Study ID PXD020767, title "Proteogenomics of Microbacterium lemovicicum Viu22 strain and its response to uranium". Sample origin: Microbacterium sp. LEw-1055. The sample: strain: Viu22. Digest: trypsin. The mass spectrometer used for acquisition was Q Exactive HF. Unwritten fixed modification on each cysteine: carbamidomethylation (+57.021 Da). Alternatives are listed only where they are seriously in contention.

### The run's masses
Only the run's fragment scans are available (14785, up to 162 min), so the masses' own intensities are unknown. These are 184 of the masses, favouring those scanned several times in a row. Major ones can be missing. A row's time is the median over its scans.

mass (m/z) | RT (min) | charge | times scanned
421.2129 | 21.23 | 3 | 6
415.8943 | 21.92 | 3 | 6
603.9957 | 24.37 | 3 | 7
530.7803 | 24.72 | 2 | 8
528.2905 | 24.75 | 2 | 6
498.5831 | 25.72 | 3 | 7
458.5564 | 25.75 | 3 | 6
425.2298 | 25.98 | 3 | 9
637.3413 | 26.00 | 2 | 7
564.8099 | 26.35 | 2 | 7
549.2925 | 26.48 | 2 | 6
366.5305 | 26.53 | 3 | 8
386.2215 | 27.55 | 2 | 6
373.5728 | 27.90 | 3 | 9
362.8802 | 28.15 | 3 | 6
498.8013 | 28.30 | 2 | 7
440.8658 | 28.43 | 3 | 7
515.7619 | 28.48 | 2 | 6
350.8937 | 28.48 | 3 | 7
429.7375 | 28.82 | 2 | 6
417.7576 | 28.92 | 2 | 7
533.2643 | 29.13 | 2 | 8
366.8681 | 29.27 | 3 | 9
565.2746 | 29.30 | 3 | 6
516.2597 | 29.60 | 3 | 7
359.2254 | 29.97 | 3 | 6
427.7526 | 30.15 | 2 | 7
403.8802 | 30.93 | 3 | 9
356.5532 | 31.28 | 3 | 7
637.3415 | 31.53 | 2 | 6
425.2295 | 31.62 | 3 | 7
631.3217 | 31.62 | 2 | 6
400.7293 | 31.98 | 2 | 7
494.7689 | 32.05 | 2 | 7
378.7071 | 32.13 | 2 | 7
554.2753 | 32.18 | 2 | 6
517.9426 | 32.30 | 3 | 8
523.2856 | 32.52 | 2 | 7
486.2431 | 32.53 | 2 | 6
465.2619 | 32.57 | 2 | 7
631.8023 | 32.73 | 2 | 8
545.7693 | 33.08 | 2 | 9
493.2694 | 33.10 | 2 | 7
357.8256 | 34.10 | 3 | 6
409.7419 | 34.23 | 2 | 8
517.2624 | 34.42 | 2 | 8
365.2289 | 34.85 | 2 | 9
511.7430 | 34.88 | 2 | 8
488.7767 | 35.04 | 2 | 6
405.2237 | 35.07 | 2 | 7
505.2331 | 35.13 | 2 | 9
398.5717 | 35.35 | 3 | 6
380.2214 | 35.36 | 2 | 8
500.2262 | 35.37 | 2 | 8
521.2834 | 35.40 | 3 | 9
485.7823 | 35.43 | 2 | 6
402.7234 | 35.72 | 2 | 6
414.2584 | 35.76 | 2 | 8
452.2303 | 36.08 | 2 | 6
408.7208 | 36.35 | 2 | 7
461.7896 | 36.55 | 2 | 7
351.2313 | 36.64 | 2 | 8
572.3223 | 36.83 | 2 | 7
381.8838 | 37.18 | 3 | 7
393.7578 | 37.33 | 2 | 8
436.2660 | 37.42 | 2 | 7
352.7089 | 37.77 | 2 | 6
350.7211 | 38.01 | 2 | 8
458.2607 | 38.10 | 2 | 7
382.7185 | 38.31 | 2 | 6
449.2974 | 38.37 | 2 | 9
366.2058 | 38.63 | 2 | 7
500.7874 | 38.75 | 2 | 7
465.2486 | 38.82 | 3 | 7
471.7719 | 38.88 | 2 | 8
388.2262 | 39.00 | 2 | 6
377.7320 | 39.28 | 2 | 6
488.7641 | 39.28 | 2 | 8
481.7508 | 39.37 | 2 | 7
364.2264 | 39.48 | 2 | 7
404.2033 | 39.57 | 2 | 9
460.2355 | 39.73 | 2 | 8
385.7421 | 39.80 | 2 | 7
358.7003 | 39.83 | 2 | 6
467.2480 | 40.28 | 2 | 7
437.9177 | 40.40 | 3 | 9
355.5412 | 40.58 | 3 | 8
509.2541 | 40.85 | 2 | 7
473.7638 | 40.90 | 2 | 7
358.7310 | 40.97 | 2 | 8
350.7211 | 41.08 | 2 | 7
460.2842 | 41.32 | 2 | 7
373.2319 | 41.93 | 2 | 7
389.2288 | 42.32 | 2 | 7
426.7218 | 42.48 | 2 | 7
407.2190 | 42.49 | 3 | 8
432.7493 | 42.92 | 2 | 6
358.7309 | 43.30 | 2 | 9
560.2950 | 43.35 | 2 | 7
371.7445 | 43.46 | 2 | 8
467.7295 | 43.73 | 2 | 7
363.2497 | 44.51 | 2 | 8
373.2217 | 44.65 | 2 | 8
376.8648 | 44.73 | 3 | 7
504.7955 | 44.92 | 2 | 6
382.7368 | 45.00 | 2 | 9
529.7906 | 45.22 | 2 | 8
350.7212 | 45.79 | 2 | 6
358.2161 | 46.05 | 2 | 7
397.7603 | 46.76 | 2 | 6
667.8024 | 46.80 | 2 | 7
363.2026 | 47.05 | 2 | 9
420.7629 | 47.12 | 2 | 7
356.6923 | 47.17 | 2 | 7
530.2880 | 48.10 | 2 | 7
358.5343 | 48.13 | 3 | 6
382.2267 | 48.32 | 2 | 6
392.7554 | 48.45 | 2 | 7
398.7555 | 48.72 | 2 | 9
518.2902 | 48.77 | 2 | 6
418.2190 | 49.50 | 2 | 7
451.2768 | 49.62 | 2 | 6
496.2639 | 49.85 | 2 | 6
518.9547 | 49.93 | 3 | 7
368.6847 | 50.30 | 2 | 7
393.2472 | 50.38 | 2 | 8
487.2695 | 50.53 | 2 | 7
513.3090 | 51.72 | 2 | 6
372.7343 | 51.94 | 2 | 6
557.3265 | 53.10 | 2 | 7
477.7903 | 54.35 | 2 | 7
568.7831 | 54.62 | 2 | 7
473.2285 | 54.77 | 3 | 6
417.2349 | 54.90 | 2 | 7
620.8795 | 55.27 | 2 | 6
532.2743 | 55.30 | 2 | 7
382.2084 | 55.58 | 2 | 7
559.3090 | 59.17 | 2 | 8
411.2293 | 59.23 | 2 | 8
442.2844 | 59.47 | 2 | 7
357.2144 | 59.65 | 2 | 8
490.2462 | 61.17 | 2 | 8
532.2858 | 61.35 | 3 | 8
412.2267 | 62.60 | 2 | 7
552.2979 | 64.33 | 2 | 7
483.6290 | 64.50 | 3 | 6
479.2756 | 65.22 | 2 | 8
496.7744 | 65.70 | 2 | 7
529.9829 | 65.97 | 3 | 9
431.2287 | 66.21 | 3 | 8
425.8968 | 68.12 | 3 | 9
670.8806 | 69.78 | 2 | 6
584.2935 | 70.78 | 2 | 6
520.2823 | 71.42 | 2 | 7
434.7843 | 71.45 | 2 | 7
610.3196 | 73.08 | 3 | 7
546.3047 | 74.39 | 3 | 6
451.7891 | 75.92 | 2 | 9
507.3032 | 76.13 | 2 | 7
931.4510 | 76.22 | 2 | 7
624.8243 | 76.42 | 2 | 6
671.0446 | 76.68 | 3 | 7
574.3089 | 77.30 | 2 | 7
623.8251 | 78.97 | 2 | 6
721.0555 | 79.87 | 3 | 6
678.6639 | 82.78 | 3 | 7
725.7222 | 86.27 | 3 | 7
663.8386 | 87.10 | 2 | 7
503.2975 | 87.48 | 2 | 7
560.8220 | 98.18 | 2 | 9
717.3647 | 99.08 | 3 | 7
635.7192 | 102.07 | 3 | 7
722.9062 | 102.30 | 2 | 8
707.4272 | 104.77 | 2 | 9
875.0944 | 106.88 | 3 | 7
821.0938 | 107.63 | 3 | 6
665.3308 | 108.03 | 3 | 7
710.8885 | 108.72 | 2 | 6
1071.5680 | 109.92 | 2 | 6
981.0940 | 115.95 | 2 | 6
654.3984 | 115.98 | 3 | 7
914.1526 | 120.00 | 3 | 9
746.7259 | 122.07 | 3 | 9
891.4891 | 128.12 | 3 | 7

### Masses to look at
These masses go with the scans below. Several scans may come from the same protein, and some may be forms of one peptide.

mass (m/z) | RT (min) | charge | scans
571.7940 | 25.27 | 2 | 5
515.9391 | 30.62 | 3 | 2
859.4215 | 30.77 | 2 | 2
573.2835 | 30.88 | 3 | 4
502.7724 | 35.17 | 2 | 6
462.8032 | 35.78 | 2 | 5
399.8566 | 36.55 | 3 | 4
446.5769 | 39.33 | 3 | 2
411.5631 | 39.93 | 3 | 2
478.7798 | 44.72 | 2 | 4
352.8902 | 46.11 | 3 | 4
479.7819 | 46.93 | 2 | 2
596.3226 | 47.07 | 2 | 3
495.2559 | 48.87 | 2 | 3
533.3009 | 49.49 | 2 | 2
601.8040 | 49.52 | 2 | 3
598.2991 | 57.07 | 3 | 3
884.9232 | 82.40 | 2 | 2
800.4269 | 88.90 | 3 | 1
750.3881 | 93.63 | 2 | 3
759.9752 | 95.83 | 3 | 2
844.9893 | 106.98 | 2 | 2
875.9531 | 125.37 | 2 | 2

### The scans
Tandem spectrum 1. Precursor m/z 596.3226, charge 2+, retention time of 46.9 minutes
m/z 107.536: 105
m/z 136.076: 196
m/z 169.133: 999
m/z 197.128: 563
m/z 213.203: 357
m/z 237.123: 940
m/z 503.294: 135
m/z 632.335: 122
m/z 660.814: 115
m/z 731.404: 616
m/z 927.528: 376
Putative peptide: TYPVVETVQR - 0.90
Labelled peaks: 136.08 = imm(Y), 169.13 = internal PV-CO, 197.13 = internal PV, 237.12 = a2, 503.29 = y4, 632.34 = y5, 731.40 = y6, 927.53 = y8

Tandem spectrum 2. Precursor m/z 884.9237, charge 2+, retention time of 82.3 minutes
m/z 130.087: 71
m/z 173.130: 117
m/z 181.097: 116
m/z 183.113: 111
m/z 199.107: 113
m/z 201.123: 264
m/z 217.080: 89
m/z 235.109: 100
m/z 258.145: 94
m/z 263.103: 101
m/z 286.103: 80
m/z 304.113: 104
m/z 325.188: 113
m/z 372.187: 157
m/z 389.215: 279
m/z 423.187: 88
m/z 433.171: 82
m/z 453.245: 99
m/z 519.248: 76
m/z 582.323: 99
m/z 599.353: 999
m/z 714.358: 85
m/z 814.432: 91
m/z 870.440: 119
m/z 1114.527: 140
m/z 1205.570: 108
Putative peptide: LSTDFFDESQPLNQK - 0.90
Labelled peaks: 130.09 = y1-NH3, 173.13 = a2, 183.11 = b2-H2O, 201.12 = b2, 217.08 = internal TD, 235.11 = internal DF-CO, 258.15 = y2-NH3, 263.10 = internal DF, 286.10 = internal STD-H2O, 304.11 = internal STD, 325.19 = internal PLN, 372.19 = y3-NH3, 389.22 = y3, 453.25 = internal QPLN, 582.32 = y5-NH3, 599.35 = y5, 814.43 = y7, 1205.57 = y10

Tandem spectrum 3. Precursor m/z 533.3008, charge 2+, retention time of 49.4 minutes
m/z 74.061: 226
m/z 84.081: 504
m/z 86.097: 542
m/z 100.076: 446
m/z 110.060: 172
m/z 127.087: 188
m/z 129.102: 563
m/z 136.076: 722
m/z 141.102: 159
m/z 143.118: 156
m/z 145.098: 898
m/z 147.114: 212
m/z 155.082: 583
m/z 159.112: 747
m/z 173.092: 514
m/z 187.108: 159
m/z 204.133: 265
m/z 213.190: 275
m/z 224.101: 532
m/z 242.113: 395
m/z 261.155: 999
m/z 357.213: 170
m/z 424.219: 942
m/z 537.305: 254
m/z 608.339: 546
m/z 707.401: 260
Putative peptide: ATSVVAIYGGK - 0.99
Labelled peaks: 74.06 = imm(T), 84.08 = imm(K-NH3), 86.10 = imm(L/I), 129.10 = y1-H2O, 136.08 = imm(Y), 145.10 = a2, 147.11 = y1, 155.08 = b2-H2O, 173.09 = b2, 187.11 = y2-NH3, 204.13 = y2, 242.11 = b3-H2O, 261.16 = y3, 357.21 = internal SVVA, 424.22 = y4, 537.31 = y5, 608.34 = y6, 707.40 = y7

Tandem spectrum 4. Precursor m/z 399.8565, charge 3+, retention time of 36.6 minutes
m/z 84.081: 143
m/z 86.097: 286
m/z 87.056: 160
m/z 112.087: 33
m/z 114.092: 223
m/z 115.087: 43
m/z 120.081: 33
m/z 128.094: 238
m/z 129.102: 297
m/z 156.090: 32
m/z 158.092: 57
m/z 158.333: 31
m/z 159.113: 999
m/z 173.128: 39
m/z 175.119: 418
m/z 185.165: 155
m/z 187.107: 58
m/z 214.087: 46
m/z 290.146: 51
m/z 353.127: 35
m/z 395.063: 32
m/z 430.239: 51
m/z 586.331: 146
Putative peptide: unassigned

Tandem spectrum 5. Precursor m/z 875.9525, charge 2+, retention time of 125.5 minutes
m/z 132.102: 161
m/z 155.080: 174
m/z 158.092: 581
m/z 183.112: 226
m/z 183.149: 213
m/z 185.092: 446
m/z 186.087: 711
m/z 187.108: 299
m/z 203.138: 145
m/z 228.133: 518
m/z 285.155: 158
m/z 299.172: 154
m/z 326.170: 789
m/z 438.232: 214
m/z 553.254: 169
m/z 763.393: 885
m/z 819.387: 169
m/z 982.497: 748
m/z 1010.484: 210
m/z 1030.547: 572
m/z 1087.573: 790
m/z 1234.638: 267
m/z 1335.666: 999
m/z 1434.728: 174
Putative peptide: GAVSTTFGPGIPLDVNAL plus a sodium ion in place of a proton (+21.982 Da), site not determined - 0.90
Protein: Large ribosomal subunit protein uL1 (rplA, A0A2T7WYB0, Microbacterium testaceum)
Labelled peaks: 132.10 = y1, 155.08 = internal GP, 158.09 = internal NA-CO, 186.09 = internal NA, 187.11 = internal VS, 203.14 = y2, 228.13 = b3, 285.16 = internal VNA, 299.17 = y3-H2O, 553.25 = y5, 763.39 = y7, 1030.55 = y10, 1087.57 = y11, 1234.64 = y12, 1335.67 = b14, 1434.73 = b15

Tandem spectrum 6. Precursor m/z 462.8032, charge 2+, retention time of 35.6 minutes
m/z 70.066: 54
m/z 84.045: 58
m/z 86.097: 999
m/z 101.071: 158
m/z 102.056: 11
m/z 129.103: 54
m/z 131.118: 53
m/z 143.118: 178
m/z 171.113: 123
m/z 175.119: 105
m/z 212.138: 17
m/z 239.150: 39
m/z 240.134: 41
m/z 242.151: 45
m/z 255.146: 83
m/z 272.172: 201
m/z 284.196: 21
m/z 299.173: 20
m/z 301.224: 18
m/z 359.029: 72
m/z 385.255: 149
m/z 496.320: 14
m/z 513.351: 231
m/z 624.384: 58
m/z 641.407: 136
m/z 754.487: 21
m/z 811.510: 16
Putative peptide: LGLQKLPR - 0.99
Labelled peaks: 70.07 = imm(P), 84.05 = imm(Q-NH3), 86.10 = imm(L/I), 101.07 = imm(Q), 143.12 = a2, 171.11 = b2, 175.12 = y1, 242.15 = internal LQ, 255.15 = y2-NH3, 272.17 = y2, 284.20 = b3, 299.17 = internal GLQ, 385.26 = y3, 496.32 = y4-NH3, 513.35 = y4, 624.38 = y5-NH3, 641.41 = y5, 754.49 = y6, 811.51 = y7

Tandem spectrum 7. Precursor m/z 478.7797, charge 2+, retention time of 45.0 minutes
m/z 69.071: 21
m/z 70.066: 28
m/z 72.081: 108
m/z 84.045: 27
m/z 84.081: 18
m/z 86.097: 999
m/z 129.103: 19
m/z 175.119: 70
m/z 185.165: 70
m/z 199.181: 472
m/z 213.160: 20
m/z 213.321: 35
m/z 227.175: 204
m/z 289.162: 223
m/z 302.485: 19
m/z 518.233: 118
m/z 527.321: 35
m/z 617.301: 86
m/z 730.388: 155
Putative peptide: LIIVNDGGR - 0.99
Labelled peaks: 72.08 = imm(V), 86.10 = imm(L/I), 175.12 = y1, 185.17 = internal IV-CO, 199.18 = a2, 213.16 = internal IV, 227.18 = b2, 289.16 = y3, 518.23 = y5, 617.30 = y6, 730.39 = y7

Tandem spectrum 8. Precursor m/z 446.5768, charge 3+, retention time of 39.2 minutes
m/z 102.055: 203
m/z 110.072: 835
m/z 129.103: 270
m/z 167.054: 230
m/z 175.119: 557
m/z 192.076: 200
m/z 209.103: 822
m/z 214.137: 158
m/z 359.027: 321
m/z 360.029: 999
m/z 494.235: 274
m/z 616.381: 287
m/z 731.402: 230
Putative peptide: AHVDAIDEALKR - 0.90
Labelled peaks: 102.06 = imm(E), 110.07 = imm(H), 175.12 = y1, 209.10 = b2, 494.24 = b5, 616.38 = y5, 731.40 = y6

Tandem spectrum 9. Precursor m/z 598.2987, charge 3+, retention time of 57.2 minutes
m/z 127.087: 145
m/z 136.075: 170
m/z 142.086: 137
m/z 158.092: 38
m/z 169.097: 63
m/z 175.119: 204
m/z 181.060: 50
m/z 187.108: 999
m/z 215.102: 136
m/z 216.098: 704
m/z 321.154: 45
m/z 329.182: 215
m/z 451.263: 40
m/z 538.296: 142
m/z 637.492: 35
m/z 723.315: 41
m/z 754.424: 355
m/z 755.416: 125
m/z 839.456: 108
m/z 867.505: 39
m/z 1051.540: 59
Putative peptide: DVQQDRPDSTLSLYR - 0.90
Labelled peaks: 136.08 = imm(Y), 158.09 = y1-NH3, 175.12 = y1, 187.11 = a2, 215.10 = b2, 321.15 = y2-NH3, 451.26 = y3, 538.30 = y4, 839.46 = y7, 1051.54 = y9

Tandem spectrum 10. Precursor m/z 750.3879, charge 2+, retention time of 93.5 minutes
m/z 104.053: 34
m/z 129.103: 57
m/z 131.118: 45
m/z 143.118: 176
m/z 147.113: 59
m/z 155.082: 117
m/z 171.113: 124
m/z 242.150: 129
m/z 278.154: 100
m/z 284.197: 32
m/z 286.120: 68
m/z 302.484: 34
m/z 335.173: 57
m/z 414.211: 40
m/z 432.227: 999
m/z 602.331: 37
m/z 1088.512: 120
Putative peptide: GLIQGWQDGIPGMK - 0.99
Protein: Peptidyl-prolyl cis-trans isomerase (DC432_01980, A0A147F800, Microbacterium testaceum)
Labelled peaks: 104.05 = imm(M), 129.10 = y1-H2O, 143.12 = a2, 147.11 = y1, 155.08 = internal PG, 171.11 = b2, 242.15 = internal IQ, 278.15 = y2, 284.20 = b3, 286.12 = internal PGM, 335.17 = y3, 414.21 = y8-H2O 2+, 432.23 = y4, 602.33 = y6, 1088.51 = y10

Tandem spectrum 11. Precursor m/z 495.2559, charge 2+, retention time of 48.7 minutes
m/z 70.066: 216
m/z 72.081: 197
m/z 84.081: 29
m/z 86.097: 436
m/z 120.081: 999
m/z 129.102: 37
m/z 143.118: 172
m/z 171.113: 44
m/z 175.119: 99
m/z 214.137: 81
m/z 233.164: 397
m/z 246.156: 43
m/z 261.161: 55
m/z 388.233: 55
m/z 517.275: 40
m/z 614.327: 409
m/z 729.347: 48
Putative peptide: FLDPEAAAR - 0.99
Labelled peaks: 70.07 = imm(P), 86.10 = imm(L/I), 120.08 = imm(F), 175.12 = y1, 233.16 = a2, 246.16 = y2, 261.16 = b2, 388.23 = y4, 517.28 = y5, 614.33 = y6, 729.35 = y7

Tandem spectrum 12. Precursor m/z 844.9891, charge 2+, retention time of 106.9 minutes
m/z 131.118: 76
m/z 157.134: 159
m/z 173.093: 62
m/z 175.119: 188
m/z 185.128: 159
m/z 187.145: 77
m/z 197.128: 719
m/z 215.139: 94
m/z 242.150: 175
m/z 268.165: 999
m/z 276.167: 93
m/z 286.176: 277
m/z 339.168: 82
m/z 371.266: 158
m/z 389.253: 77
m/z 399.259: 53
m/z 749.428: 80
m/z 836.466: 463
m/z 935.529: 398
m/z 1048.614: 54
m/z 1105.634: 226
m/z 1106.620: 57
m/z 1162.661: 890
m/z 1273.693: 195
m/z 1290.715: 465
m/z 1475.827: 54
Putative peptide: LTALQGGLVSFNVLTR - 0.99
Labelled peaks: 157.13 = internal AL-CO, 173.09 = internal TA, 175.12 = y1, 185.13 = internal AL, 187.15 = a2, 197.13 = b2-H2O, 215.14 = b2, 242.15 = internal LQ, 268.17 = b3-H2O, 276.17 = y2, 286.18 = b3, 371.27 = a4, 389.25 = y3, 399.26 = b4, 749.43 = y6, 836.47 = y7, 935.53 = y8, 1048.61 = y9, 1105.63 = y10, 1162.66 = y11, 1273.69 = y12-NH3, 1290.72 = y12

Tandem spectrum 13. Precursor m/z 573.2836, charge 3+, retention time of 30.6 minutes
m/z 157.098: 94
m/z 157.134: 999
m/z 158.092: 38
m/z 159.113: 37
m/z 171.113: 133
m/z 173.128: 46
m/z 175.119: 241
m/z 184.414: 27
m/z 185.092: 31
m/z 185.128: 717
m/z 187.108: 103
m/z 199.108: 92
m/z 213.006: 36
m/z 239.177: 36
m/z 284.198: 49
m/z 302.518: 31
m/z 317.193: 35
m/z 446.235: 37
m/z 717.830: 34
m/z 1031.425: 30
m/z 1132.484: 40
Putative peptide: ALVSPTSSDEEREAAR - 0.90
Labelled peaks: 157.10 = internal SP-CO, 157.13 = a2, 158.09 = y1-NH3, 159.11 = internal VS-CO, 171.11 = internal PT-CO, 175.12 = y1, 185.09 = internal SP, 185.13 = b2, 187.11 = internal VS, 199.11 = internal PT, 284.20 = b3, 317.19 = y3, 446.24 = y4, 717.83 = y13 2+, 1132.48 = y10-NH3

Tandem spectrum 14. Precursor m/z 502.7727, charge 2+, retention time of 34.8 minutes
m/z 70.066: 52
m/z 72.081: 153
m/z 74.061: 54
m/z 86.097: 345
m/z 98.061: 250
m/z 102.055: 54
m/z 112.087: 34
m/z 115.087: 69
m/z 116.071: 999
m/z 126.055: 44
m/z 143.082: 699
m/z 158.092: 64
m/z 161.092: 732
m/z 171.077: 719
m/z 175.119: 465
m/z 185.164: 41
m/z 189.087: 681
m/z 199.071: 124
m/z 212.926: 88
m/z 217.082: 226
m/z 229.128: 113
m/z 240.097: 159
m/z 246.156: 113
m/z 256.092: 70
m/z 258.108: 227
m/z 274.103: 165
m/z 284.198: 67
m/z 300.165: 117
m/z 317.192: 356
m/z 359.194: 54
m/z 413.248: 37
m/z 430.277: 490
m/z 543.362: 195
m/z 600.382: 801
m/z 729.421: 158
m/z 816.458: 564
Putative peptide: STSEGLIAAR - 0.99
Labelled peaks: 74.06 = imm(T), 86.10 = imm(L/I), 102.06 = imm(E), 112.09 = imm(R-NH3), 115.09 = internal AA-CO, 143.08 = internal AA, 158.09 = y1-NH3, 161.09 = a2, 171.08 = b2-H2O, 175.12 = y1, 189.09 = b2, 199.07 = internal SE-H2O, 217.08 = internal SE, 229.13 = y2-NH3, 246.16 = y2, 256.09 = internal SEG-H2O, 258.11 = b3-H2O, 274.10 = internal SEG, 284.20 = internal GLI, 300.17 = y3-NH3, 317.19 = y3, 413.25 = y4-NH3, 430.28 = y4, 543.36 = y5, 600.38 = y6, 729.42 = y7, 816.46 = y8

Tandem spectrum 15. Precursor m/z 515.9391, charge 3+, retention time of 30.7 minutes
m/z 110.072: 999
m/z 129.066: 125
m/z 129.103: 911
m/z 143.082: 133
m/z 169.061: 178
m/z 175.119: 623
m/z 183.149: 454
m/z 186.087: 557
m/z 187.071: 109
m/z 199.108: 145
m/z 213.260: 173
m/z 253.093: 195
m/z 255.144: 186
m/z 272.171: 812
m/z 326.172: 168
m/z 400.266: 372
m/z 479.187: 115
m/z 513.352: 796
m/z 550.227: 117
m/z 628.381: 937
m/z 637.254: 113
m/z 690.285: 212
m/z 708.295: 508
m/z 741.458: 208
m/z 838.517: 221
Putative peptide: PEHDASAPIDIKPR - 0.99
Labelled peaks: 110.07 = imm(H), 175.12 = y1, 187.07 = internal DA, 199.11 = a2, 253.09 = internal HD, 255.14 = y2-NH3, 272.17 = y2, 326.17 = internal PID, 400.27 = y3, 479.19 = b4, 513.35 = y4, 550.23 = b5, 628.38 = y5, 637.25 = b6, 690.29 = b7-H2O, 708.30 = b7, 741.46 = y6, 838.52 = y7

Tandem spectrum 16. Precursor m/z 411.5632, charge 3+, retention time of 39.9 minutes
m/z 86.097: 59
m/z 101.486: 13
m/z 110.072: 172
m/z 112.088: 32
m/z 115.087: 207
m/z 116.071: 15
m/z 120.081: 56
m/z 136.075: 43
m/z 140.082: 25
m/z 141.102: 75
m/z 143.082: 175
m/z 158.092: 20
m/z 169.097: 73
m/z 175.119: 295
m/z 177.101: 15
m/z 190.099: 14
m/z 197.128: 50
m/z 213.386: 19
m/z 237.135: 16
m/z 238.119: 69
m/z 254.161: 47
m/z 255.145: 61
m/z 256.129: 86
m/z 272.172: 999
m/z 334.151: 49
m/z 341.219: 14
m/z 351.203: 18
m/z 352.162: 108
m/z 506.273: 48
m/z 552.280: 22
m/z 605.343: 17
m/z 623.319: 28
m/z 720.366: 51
Putative peptide: AAVPASIHVDPR - 0.90
Labelled peaks: 86.10 = imm(L/I), 110.07 = imm(H), 112.09 = imm(R-NH3), 115.09 = a2, 141.10 = internal PA-CO, 143.08 = b2, 158.09 = y1-NH3, 169.10 = internal PA, 175.12 = y1, 197.13 = internal VP, 237.14 = internal HV, 238.12 = internal PAS-H2O, 254.16 = y2-H2O, 255.15 = y2-NH3, 256.13 = internal PAS, 272.17 = y2, 352.16 = internal HVD, 506.27 = internal PASIH, 605.34 = internal PASIHV, 623.32 = y5

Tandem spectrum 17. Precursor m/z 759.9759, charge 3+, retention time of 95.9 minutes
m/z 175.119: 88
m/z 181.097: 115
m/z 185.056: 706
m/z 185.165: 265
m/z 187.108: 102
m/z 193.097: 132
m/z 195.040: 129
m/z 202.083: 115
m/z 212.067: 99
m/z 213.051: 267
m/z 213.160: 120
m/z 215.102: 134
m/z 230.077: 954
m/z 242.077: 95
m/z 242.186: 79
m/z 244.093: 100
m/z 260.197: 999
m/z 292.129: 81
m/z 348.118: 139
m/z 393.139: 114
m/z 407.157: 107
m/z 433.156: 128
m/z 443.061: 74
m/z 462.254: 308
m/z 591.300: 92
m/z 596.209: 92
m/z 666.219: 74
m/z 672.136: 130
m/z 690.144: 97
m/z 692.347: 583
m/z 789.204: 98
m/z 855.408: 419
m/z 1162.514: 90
Putative peptide: no reliable match

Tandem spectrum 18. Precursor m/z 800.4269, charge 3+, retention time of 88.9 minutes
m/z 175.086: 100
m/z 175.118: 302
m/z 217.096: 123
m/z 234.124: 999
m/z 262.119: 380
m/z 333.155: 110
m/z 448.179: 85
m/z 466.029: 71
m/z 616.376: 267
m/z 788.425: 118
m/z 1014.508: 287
Putative peptide: NFADVVVNRLEKPEGDAASLVR - 0.90
Labelled peaks: 175.12 = y1, 234.12 = a2, 262.12 = b2, 333.16 = b3, 448.18 = b4, 616.38 = y6, 788.43 = y8, 1014.51 = y10

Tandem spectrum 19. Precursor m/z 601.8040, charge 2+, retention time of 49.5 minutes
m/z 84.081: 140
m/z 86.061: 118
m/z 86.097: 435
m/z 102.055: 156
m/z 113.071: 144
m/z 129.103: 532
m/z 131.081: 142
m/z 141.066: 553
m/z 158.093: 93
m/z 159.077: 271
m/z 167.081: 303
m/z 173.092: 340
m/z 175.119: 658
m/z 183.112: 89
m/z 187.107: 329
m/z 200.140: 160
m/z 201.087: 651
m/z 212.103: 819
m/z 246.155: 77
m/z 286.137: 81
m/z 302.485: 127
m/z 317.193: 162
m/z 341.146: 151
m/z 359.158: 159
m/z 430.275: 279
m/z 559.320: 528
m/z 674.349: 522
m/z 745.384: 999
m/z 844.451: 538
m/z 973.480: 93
Putative peptide: GTAEVADELAAR - 0.99
Labelled peaks: 86.10 = imm(L/I), 102.06 = imm(E), 131.08 = a2, 141.07 = b2-H2O, 158.09 = y1-NH3, 159.08 = b2, 173.09 = internal TA, 175.12 = y1, 201.09 = internal AE, 212.10 = b3-H2O, 246.16 = y2, 286.14 = internal VAD, 317.19 = y3, 341.15 = b4-H2O, 359.16 = b4, 430.28 = y4, 559.32 = y5, 674.35 = y6, 745.38 = y7, 844.45 = y8

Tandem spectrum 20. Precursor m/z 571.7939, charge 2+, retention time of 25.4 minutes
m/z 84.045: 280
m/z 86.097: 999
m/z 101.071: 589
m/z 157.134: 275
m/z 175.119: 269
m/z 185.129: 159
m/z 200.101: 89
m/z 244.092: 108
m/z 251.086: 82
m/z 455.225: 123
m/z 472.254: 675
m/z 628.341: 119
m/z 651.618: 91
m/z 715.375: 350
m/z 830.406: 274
Putative peptide: LAQDSGVPAER - 0.99
Labelled peaks: 84.05 = imm(E-H2O), 86.10 = imm(L/I), 101.07 = imm(Q), 157.13 = a2, 175.12 = y1, 185.13 = b2, 200.10 = internal AQ, 244.09 = internal QD, 455.23 = y4-NH3, 472.25 = y4, 628.34 = y6, 715.38 = y7, 830.41 = y8

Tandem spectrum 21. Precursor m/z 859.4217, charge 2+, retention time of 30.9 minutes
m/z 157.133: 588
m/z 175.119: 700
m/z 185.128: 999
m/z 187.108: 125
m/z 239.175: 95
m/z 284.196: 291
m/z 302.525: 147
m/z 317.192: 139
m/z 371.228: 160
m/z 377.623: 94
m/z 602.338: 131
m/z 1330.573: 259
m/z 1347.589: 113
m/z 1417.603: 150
The same neutral mass as scan 13, at another charge and at about the same time. Shared peaks include scan 13's b2, b3, y1 and y3.
Putative peptide: ALVSPTSSDEEREAAR - 0.90
Labelled peaks: 157.13 = a2, 175.12 = y1, 185.13 = b2, 187.11 = internal VS, 284.20 = b3, 317.19 = y3, 371.23 = b4, 602.34 = y5, 1330.57 = y12-NH3, 1417.60 = y13-NH3

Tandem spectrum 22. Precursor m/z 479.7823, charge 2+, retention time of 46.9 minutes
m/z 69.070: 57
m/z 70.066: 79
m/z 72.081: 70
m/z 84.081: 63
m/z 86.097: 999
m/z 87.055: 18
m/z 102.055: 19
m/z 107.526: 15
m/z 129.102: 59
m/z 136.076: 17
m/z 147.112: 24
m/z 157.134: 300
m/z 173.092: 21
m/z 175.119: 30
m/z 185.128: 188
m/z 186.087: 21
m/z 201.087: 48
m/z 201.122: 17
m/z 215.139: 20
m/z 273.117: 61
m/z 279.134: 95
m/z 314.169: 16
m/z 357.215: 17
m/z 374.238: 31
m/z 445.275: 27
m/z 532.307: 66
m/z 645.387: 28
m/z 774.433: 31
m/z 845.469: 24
Putative peptide: IAELSANLK - 0.99
Labelled peaks: 84.08 = imm(K-NH3), 86.10 = imm(L/I), 87.06 = imm(N), 102.06 = imm(E), 129.10 = y1-H2O, 147.11 = y1, 157.13 = a2, 173.09 = internal AE-CO, 185.13 = b2, 186.09 = internal AN, 201.09 = internal AE, 201.12 = internal LS, 273.12 = internal SAN, 314.17 = b3, 357.22 = y3-NH3, 374.24 = y3, 445.28 = y4, 532.31 = y5, 645.39 = y6, 774.43 = y7, 845.47 = y8

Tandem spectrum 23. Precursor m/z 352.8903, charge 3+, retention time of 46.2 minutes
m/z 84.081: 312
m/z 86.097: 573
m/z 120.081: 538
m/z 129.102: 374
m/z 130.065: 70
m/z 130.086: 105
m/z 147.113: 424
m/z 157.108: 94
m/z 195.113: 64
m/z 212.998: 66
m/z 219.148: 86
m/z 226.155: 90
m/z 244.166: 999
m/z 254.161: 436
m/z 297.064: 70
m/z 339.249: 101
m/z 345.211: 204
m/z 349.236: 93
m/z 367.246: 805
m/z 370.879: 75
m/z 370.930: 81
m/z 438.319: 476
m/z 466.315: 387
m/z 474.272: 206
Putative peptide: RPLVVFTPK - 0.99
Protein: a variant or close relative of Multifunctional oxoglutarate decarboxylase/oxoglutarate dehydrogenase thiamine pyrophosphate-binding subunit/dihydrolipoyllysine-residue succinyltransferase subunit (F6W70_06085, A0AAD3ZZE2, Microbacterium maritypicum)
Labelled peaks: 84.08 = imm(K-NH3), 86.10 = imm(L/I), 120.08 = imm(F), 129.10 = y1-H2O, 130.09 = y1-NH3, 147.11 = y1, 226.16 = y2-H2O, 244.17 = y2, 254.16 = b2, 339.25 = a3, 345.21 = y3, 349.24 = b3-H2O, 367.25 = b3, 438.32 = a4, 466.32 = b4, 474.27 = y4-H2O

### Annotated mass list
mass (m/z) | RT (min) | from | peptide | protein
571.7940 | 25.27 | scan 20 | LAQDSGVPAER | -
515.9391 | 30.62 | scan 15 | PEHDASAPIDIKPR | -
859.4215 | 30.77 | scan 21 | ALVSPTSSDEEREAAR | -
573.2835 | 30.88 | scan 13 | ALVSPTSSDEEREAAR | -
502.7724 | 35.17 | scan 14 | STSEGLIAAR | -
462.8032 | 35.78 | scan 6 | LGLQKLPR | -
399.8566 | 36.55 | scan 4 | unknown | -
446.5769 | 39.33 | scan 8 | AHVDAIDEALKR | -
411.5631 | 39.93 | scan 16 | AAVPASIHVDPR | -
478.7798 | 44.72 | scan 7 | LIIVNDGGR | -
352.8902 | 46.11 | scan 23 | RPLVVFTPK | a variant or close relative of Multifunctional oxoglutarate decarboxylase/oxoglutarate dehydrogenase thiamine pyrophosphate-binding subunit/dihydrolipoyllysine-residue succinyltransferase subunit (A0AAD3ZZE2)
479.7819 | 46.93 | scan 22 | IAELSANLK | -
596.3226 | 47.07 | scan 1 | TYPVVETVQR | -
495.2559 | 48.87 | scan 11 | FLDPEAAAR | -
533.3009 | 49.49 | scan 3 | ATSVVAIYGGK | -
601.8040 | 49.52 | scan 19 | GTAEVADELAAR | -
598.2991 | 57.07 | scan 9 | DVQQDRPDSTLSLYR | -
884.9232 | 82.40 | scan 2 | LSTDFFDESQPLNQK | -
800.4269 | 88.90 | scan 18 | NFADVVVNRLEKPEGDAASLVR | -
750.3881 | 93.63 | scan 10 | GLIQGWQDGIPGMK | Peptidyl-prolyl cis-trans isomerase (A0A147F800)
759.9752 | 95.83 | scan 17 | unknown | -
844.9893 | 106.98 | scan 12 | LTALQGGLVSFNVLTR | -
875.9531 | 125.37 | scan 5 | GAVSTTFGPGIPLDVNAL, carrying a sodium ion in place of a proton (+21.982 Da) at an undetermined site | rplA